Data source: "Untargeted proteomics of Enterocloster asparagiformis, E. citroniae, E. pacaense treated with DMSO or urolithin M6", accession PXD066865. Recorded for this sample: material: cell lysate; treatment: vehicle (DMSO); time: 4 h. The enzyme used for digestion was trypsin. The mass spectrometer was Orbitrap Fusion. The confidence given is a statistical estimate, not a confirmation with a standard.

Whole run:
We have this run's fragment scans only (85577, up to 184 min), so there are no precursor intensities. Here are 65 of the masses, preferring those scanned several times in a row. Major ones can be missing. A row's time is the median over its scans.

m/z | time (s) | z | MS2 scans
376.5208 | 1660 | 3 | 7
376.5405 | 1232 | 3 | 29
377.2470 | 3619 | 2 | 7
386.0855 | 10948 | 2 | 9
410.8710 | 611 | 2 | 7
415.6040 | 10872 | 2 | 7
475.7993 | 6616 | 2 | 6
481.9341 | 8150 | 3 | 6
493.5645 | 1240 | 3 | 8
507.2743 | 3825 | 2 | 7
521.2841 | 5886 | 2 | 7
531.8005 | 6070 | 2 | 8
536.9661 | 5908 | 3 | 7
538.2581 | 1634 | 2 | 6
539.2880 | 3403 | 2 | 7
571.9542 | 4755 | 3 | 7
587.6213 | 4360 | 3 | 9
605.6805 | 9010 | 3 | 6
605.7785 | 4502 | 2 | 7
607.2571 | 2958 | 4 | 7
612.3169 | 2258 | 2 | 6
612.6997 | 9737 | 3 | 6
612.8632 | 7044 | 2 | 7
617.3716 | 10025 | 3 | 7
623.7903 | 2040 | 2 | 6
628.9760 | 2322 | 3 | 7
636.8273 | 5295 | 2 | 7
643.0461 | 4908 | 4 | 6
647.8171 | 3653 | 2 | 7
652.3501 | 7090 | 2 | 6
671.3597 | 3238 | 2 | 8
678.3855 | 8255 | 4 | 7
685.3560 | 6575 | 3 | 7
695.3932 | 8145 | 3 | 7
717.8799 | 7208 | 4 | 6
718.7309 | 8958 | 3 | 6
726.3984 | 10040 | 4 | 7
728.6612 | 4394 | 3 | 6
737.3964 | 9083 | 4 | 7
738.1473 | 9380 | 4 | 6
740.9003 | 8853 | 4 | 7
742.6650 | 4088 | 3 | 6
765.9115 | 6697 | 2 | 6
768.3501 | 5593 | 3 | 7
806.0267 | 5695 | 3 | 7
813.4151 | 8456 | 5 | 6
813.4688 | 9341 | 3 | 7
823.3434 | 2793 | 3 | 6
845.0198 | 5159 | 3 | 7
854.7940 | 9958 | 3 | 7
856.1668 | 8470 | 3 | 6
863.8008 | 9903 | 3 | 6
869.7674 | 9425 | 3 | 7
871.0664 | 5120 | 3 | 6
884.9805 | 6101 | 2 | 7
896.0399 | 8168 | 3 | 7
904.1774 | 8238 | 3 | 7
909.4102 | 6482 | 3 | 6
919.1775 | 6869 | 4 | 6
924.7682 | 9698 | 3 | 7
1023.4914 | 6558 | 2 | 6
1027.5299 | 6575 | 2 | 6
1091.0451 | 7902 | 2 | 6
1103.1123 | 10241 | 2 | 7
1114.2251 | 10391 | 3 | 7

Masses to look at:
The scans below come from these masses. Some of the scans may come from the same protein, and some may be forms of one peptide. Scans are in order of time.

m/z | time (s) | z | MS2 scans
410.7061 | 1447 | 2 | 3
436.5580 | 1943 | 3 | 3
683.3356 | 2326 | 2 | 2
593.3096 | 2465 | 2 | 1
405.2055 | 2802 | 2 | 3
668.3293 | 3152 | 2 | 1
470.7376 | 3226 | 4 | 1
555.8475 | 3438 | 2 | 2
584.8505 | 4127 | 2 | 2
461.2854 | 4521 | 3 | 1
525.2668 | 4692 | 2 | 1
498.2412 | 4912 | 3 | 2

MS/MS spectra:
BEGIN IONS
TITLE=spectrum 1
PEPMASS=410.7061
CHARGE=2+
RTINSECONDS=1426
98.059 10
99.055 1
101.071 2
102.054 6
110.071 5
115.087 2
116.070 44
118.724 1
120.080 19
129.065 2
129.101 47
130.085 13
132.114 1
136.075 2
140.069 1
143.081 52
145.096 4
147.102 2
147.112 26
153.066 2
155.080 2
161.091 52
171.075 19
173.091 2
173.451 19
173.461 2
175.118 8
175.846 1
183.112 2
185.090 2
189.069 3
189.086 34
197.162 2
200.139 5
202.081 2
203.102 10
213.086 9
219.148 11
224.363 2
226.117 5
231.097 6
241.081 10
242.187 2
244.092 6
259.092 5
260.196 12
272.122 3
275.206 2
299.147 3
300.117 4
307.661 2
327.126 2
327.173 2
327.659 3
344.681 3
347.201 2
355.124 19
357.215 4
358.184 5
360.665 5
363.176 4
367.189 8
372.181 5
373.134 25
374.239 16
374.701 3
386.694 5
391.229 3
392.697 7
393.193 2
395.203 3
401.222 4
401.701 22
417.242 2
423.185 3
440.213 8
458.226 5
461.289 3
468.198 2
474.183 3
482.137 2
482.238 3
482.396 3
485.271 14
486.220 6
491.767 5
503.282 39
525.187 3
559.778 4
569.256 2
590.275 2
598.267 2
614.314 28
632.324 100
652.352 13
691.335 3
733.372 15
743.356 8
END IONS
Match: STEENIK, probability 99%
What each peak is: immonium E at 102.054, y1-H2O at 129.101, y1-NH3 at 130.085, y1 at 147.112, a2 at 161.091, b2-H2O at 171.075, b2 at 189.086, internal-TE-CO at 203.102, internal-TE-H2O at 213.086, internal-TE at 231.097, internal-EE-H2O at 241.081, y2-H2O at 242.187, internal-EN at 244.092, internal-EE at 259.092, y2 at 260.196, b3-H2O at 300.117, y5-H2O 2+ at 307.661, internal-EEN-H2O at 355.124, y3-NH3 at 357.215, y6-H2O 2+ at 358.184, y6 2+ at 367.189, internal-EEN at 373.134, y3 at 374.239, p-H2O 2+ at 401.701, internal-TEEN at 474.183, y4-H2O at 485.271, internal-EENI at 486.220, y4 at 503.282, y5-H2O at 614.314, y5 at 632.324, y6 at 733.372

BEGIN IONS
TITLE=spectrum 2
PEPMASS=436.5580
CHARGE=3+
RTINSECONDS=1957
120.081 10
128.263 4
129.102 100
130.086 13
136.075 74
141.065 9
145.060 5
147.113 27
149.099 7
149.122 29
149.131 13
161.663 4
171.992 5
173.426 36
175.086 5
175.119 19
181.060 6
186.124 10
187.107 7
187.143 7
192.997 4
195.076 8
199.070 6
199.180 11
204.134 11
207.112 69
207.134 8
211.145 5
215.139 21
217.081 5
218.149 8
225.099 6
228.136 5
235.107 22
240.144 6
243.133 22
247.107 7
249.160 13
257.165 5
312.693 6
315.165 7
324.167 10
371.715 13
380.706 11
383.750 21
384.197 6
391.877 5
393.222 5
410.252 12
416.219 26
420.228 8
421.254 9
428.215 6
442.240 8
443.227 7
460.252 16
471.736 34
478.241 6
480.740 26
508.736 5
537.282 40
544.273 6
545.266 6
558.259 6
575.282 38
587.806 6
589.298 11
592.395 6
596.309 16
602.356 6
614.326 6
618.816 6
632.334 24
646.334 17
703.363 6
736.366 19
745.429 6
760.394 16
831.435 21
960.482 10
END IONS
Match: AYIEAGKDQQGK, probability 99%
What each peak is: y1-H2O at 129.102, y1-NH3 at 130.086, immonium Y at 136.075, y1 at 147.113, y2-H2O at 186.124, y2-NH3 at 187.107, y2 at 204.134, a2 at 207.112, internal-IE-CO at 215.139, b2 at 235.107, internal-IE at 243.133, y3-NH3 at 315.165, y8 2+ at 416.219, y4-H2O at 442.240, y4-NH3 at 443.227, y4 at 460.252, y9-H2O 2+ at 471.736, y9 2+ at 480.740, y10 2+ at 537.282, y5-NH3 at 558.259, y5 at 575.282, y11 2+ at 618.816, y7 at 760.394, y8 at 831.435, y9 at 960.482

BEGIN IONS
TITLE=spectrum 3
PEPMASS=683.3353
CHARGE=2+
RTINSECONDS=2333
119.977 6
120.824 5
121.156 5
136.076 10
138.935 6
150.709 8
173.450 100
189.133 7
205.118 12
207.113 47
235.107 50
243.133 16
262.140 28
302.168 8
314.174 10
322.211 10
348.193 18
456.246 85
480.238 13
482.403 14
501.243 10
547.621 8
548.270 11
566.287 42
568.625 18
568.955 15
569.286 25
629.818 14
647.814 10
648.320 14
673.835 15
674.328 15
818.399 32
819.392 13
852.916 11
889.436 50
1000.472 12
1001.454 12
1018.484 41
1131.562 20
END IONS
Match: no peptide assigned

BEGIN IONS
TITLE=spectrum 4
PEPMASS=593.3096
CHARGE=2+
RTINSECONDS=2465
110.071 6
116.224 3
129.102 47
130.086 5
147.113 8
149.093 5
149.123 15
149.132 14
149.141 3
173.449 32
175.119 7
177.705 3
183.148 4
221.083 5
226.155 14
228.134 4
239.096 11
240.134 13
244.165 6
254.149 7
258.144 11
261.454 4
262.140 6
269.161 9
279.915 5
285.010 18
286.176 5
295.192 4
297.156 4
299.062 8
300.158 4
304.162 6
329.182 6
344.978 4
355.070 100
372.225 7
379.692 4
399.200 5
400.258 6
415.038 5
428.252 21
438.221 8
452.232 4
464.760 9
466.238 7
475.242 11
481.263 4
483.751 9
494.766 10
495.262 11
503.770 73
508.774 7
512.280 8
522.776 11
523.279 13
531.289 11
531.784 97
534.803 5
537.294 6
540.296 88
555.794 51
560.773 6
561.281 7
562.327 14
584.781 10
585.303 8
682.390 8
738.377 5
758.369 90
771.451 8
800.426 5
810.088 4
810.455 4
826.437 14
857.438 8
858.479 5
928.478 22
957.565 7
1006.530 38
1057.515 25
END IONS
Match: KEAVPEVEER, probability 99%
What each peak is: y1 at 175.119, b2-H2O at 240.134, b5-H2O 2+ at 254.149, b2 at 258.144, y2 at 304.162, b3 at 329.182, y6 2+ at 379.692, a4 at 400.258, b4 at 428.252, y6 at 758.369, y7 at 857.438, y8 at 928.478, y9 at 1057.515

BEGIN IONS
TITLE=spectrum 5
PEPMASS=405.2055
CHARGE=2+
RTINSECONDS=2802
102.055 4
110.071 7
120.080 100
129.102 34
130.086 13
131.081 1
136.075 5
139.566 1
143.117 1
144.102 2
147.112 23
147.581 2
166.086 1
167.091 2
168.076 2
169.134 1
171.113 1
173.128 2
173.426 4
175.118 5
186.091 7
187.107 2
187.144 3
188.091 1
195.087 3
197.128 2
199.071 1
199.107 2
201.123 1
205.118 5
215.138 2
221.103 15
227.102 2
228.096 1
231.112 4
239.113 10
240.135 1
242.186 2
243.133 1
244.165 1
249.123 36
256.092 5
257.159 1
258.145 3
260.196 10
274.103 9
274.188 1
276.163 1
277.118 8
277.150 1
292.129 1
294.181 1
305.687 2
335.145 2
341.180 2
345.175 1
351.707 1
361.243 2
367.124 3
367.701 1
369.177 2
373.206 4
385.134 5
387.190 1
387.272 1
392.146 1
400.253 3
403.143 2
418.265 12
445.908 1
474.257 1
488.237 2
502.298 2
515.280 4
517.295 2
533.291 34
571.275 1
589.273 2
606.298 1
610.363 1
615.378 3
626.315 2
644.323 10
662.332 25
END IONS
Match: FEDGTLK, probability 99%
What each peak is: immonium E at 102.055, immonium F at 120.080, y1-H2O at 129.102, y1-NH3 at 130.086, y1 at 147.112, internal-TL-CO at 187.144, internal-TL-H2O at 197.128, y4-NH3 2+ at 201.123, internal-TL at 215.138, y2-H2O at 242.186, a2 at 249.123, internal-DGT-H2O at 256.092, y5-H2O 2+ at 258.145, y2 at 260.196, internal-DGT at 274.103, b2 at 277.118, y3 at 361.243, b3 at 392.146, y4-H2O at 400.253, internal-EDGT at 403.143, y4 at 418.265, y5-H2O at 515.280, y5 at 533.291, y6-H2O at 644.323, y6 at 662.332

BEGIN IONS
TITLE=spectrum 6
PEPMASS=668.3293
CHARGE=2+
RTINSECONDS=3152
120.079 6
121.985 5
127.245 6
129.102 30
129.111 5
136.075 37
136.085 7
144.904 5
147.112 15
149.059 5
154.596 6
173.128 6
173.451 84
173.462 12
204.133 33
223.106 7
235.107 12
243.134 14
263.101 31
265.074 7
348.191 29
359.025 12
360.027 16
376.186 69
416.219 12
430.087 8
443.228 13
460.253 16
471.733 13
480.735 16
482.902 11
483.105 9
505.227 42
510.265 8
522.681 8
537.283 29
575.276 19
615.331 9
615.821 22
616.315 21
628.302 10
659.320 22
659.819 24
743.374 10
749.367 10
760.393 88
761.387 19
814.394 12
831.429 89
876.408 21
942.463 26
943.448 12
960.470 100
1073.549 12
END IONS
Compared with scan 2, this peptide measures about 27.99 Da heavier. Recurring here: scan 2's y4, y5, y7, y8, y8 2+, y9, y9 2+ and y10 2+. Moved by the same mass: scan 2's b2 to 263.101.
Match: [Formyl]-AYIEAGKDQQGK, probability 90%
What each peak is: y1-H2O at 129.102, immonium Y at 136.075, y1 at 147.112, y2 at 204.133, a2 at 235.107, internal-IE at 243.134, b2 at 263.101, a3 at 348.191, b3 at 376.186, y8 2+ at 416.219, y4-NH3 at 443.228, y4 at 460.253, y9-H2O 2+ at 471.733, y9 2+ at 480.735, b4 at 505.227, y10 2+ at 537.283, y5 at 575.276, p-H2O 2+ at 659.320, p-NH3 2+ at 659.819, b7-H2O at 743.374, y7 at 760.393, b7 at 761.387, y8-NH3 at 814.394, y8 at 831.429, b8 at 876.408, y9-H2O at 942.463, y9-NH3 at 943.448, y9 at 960.470, y10 at 1073.549

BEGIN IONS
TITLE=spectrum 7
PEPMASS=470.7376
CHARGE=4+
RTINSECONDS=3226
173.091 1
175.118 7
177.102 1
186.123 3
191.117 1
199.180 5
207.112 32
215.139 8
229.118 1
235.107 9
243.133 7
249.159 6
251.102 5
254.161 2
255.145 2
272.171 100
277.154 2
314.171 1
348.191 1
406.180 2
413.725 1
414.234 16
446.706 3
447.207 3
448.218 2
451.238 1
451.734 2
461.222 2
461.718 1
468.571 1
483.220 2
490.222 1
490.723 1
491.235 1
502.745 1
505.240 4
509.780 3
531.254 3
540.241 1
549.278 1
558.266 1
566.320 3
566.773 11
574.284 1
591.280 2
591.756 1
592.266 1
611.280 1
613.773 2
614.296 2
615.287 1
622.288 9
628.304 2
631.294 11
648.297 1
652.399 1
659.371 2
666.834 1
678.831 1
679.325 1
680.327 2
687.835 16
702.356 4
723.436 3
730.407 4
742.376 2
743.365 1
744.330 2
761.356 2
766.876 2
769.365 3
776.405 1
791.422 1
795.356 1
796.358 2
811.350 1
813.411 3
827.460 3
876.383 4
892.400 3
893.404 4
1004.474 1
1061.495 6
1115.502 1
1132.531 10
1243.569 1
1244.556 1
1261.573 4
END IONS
Compared with scan 2, the neutral mass is about 572.27 Da heavier. The peaks in common include that scan's b2. Shifted by that mass, divided by the ion's charge: scan 2's y2 to 776.405 (y7 here), y8 2+ to 702.356 (y13 2+ here), y9 2+ to 766.876 (y14 2+ here).
Match: AYIEAGKDQQGKGFDPR, probability 99%
What each peak is: y1 at 175.118, internal-GK at 186.123, a2 at 207.112, internal-IE-CO at 215.139, b2 at 235.107, internal-IE at 243.133, internal-YI-CO at 249.159, y2-H2O at 254.161, y2-NH3 at 255.145, y2 at 272.171, internal-YI at 277.154, internal-IEA at 314.171, b3 at 348.191, internal-KGFD at 448.218, y13 3+ at 468.571, y15 3+ at 549.278, y12 2+ at 666.834, y13 2+ at 702.356, y14 2+ at 766.876, y7 at 776.405

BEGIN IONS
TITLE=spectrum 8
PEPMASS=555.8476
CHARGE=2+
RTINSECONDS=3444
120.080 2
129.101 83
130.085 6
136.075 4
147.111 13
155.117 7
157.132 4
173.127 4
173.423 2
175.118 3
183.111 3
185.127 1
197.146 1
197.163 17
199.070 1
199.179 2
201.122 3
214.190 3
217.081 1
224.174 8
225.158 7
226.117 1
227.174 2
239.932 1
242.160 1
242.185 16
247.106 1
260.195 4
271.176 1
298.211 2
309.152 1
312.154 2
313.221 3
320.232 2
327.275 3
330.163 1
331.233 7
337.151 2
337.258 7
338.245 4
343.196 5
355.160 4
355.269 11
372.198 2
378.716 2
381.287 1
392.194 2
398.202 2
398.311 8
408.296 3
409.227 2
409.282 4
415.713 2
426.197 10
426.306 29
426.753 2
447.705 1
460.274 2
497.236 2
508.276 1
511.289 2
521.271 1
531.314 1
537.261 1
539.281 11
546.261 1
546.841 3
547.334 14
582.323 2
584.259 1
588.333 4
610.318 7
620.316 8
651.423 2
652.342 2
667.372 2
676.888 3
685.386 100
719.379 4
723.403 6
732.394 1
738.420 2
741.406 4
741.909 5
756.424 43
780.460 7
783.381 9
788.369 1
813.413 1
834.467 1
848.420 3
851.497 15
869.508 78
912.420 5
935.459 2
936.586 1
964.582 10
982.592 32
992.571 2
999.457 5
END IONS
Match: KLLAPGAEAIK, probability 99%
What each peak is: y1-H2O at 129.101, y1-NH3 at 130.085, y1 at 147.111, internal-LA-CO at 157.132, internal-LA at 185.127, internal-LL-CO at 199.179, a2 at 214.190, b2-H2O at 224.174, b2-NH3 at 225.158, internal-APG at 226.117, internal-LL at 227.174, b2 at 242.185, y2 at 260.195, internal-LLA at 298.211, y3-H2O at 313.221, a3 at 327.275, y3 at 331.233, b3-H2O at 337.258, b3-NH3 at 338.245, y7 2+ at 343.196, internal-PGAE at 355.160, b3 at 355.269, y8 2+ at 378.716, a4 at 398.311, b4-H2O at 408.296, b4-NH3 at 409.282, internal-PGAEA at 426.197, b4 at 426.306, y4 at 460.274, y5 at 531.314, internal-PGAEAI at 539.281, p-H2O 2+ at 546.841, p-NH3 2+ at 547.334, y6 at 588.333, b7 at 651.423, y7-H2O at 667.372, y7 at 685.386, y8-H2O at 738.420, y8 at 756.424, b8 at 780.460, b9-NH3 at 834.467, b9 at 851.497, y9 at 869.508, a10 at 936.586, b10 at 964.582, y10 at 982.592
Apparently also in the isolation window: LSEYGM[Oxidation]QLR, charge 2, m/z 556.77; its peaks: y1 at 175.118, b2 at 201.122, b3 at 330.163, y5 at 620.316, y6 at 783.381, y7 at 912.420, y8 at 999.457

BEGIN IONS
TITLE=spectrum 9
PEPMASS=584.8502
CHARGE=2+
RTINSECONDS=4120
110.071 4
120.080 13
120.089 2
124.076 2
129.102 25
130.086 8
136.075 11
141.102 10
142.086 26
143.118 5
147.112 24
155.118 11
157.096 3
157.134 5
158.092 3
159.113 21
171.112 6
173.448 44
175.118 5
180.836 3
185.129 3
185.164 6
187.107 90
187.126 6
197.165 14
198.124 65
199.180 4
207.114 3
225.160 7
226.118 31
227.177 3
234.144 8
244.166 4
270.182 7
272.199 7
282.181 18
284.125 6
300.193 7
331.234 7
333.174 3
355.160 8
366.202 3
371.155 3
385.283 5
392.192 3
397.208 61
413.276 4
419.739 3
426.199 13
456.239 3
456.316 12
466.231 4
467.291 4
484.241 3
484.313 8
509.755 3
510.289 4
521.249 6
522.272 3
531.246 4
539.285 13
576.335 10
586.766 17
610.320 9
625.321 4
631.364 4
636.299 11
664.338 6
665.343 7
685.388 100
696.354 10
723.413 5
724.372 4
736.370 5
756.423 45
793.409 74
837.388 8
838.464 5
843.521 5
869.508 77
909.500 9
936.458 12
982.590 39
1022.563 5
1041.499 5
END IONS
Relative to scan 8, this peptide measures about 58.01 Da heavier. Shared peaks include that scan's y1, y3, y7, y8, y9 and y10. Shifted by that mass: scan 8's b2 to 300.193, b3 to 413.276, b4 to 484.313, b8 to 838.464, b9 to 909.500.
Match: K[Carboxymethyl]LLAPGAEAIK, probability 75%
What each peak is: y1-H2O at 129.102, y1-NH3 at 130.086, y1 at 147.112, a1 at 159.113, internal-APG at 226.118, a2 at 272.199, b2-H2O at 282.181, b2 at 300.193, y3 at 331.234, internal-PGAE at 355.160, a3 at 385.283, b3 at 413.276, b8 2+ at 419.739, internal-PGAEA at 426.199, a4 at 456.316, b4-NH3 at 467.291, b4 at 484.313, internal-PGAEAI at 539.285, p-NH3 2+ at 576.335, y7 at 685.388, y8 at 756.423, b8 at 838.464, y9 at 869.508, b9 at 909.500, y10 at 982.590

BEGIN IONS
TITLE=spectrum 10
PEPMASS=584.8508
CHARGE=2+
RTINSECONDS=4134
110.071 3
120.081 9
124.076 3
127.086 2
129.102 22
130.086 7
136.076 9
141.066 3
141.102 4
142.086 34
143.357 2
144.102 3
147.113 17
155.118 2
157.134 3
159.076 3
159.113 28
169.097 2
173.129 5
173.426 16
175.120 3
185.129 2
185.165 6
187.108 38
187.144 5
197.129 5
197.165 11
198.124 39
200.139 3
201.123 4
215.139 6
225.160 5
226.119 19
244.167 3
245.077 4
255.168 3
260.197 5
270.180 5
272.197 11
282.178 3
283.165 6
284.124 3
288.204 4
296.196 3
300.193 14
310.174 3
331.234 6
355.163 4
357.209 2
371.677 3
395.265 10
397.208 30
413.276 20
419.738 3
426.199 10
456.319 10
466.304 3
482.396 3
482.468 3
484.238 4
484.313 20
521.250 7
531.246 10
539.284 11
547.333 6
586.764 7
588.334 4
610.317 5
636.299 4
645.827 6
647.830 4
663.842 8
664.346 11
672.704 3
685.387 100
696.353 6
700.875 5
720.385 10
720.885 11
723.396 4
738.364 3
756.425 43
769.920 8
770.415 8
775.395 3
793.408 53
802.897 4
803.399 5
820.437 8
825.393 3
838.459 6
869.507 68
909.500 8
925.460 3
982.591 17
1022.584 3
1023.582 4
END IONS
Compared with scan 8, this peptide measures about 58.01 Da heavier. The peaks in common include that scan's y1, y2, y3, y6, y7, y8, y9 and y10. Moved by the same mass: scan 8's b2 to 300.193, b3 to 413.276, b4 to 484.313, b8 to 838.459, b9 to 909.500.
Match: K[Carboxymethyl]LLAPGAEAIK, probability 75%
What each peak is: y1-H2O at 129.102, y1-NH3 at 130.086, internal-AP-CO at 141.102, y1 at 147.113, internal-LA-CO at 157.134, a1 at 159.113, internal-AP at 169.097, internal-LA at 185.129, internal-APG at 226.119, y2 at 260.197, a2 at 272.197, b2-H2O at 282.178, b2-NH3 at 283.165, b2 at 300.193, y3 at 331.234, internal-PGAE at 355.163, b3-H2O at 395.265, b3 at 413.276, b8 2+ at 419.738, internal-PGAEA at 426.199, a4 at 456.319, b4-H2O at 466.304, b4 at 484.313, internal-PGAEAI at 539.284, y6 at 588.334, y7 at 685.387, y8 at 756.425, b8 at 838.459, y9 at 869.507, b9 at 909.500, y10 at 982.591, b10 at 1022.584, b10 isotope at 1023.582

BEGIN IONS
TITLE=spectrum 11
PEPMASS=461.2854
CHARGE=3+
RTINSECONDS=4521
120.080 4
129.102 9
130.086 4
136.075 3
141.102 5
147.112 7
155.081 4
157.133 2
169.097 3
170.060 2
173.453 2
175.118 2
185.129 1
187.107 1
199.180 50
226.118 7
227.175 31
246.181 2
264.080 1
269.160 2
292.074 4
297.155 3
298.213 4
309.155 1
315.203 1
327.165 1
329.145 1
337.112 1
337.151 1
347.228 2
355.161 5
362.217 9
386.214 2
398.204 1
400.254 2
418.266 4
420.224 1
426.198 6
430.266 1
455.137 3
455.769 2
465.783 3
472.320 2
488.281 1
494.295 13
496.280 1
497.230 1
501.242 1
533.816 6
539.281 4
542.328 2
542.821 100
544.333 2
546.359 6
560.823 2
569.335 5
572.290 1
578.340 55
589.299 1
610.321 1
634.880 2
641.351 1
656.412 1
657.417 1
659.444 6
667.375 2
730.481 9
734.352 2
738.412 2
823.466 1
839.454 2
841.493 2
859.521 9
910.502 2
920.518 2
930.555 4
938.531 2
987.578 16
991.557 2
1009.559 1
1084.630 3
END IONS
Match: LLAPGAEAIKATVK, probability 99%
What each peak is: y1-H2O at 129.102, y1-NH3 at 130.086, internal-AP-CO at 141.102, y1 at 147.112, internal-PG at 155.081, internal-LA-CO at 157.133, internal-AP at 169.097, internal-LA at 185.129, a2 at 199.180, internal-APG at 226.118, b2 at 227.175, y2 at 246.181, internal-APGA at 297.155, b3 at 298.213, internal-GAEA at 329.145, y3 at 347.228, internal-PGAE at 355.161, y11 3+ at 362.217, y4-H2O at 400.254, y4 at 418.266, internal-PGAEA at 426.198, y8 2+ at 430.266, y9 2+ at 465.783, y10 2+ at 494.295, y11-H2O 2+ at 533.816, internal-PGAEAI at 539.281, y11 2+ at 542.821, y5 at 546.359, y12-H2O 2+ at 569.335, y12 2+ at 578.340, y13 2+ at 634.880, y6 at 659.444, y7 at 730.481, y8 at 859.521, y9 at 930.555, y10 at 987.578, y11 at 1084.630

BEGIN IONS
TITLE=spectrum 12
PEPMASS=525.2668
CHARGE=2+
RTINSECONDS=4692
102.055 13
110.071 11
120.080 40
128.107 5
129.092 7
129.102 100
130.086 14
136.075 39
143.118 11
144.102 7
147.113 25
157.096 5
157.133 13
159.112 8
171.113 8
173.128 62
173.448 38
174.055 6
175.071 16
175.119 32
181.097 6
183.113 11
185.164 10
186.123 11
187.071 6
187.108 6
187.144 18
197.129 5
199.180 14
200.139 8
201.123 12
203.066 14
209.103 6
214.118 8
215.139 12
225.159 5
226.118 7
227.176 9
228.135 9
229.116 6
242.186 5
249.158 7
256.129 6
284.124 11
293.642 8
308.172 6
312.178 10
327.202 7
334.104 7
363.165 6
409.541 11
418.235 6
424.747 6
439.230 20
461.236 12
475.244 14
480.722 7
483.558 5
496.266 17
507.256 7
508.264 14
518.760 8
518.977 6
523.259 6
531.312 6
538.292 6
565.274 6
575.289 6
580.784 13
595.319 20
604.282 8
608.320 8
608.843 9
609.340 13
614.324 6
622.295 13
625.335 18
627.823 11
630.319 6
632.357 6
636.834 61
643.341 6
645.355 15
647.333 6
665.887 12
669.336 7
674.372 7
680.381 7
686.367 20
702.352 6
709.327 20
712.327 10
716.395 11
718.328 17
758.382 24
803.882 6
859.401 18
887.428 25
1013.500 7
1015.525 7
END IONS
Match: unidentified

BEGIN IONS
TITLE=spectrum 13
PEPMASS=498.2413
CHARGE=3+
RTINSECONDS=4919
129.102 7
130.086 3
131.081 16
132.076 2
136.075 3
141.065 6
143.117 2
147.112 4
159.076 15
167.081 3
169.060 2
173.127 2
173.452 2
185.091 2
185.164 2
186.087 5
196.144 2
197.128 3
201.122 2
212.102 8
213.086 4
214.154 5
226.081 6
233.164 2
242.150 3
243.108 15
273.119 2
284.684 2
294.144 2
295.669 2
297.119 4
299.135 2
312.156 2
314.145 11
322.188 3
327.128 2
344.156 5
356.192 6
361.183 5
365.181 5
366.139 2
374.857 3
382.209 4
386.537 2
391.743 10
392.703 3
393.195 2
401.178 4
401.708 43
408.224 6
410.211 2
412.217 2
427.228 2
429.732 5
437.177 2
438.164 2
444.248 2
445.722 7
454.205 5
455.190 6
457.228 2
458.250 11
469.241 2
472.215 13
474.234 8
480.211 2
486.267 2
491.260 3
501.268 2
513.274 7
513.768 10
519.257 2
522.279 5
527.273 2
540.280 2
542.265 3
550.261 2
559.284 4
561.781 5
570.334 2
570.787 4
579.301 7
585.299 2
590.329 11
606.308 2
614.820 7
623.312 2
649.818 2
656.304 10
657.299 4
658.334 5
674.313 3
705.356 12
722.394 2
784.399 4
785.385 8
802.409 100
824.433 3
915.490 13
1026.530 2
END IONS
Match: not identified

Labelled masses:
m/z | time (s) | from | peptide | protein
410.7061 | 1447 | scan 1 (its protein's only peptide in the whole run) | STEENIK | leucine--tRNA ligase (C0D224) (rests on one peptide)
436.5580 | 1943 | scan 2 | AYIEAGKDQQGK | fba
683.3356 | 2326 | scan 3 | unassigned | -
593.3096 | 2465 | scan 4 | KEAVPEVEER | HSP20 family molecular chaperone IbpA (A0A3E2VHB0)
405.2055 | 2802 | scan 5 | FEDGTLK | HSP20 family molecular chaperone IbpA (A0A3E2VHB0)
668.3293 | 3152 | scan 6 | [Formyl]-AYIEAGKDQQGK | fba
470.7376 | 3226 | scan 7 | AYIEAGKDQQGKGFDPR | fba
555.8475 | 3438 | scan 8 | KLLAPGAEAIK | fba
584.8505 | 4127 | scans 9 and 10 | K[Carboxymethyl]LLAPGAEAIK (uncertain) | fba, if the peptide is right
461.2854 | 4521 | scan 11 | LLAPGAEAIKATVK | fba
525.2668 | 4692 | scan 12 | unassigned | -
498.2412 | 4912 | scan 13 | unassigned | -

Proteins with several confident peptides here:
- Scans 2, 6, 7, 8 and 11: 4 peptides of Fructose-1,6-bisphosphate aldolase, class II (fba, C0CU23, [Clostridium] asparagiforme). These scans cover residues 244-275 of its 287 residues. Scans 9 and 10 may belong here too.
- Scans 4 and 5: 2 peptides of HSP20 family molecular chaperone IbpA (ABID13_001285, A0A3E2VHB0, Enterocloster citroniae). These scans cover residues 111-117 and 123-132 of its 139 residues.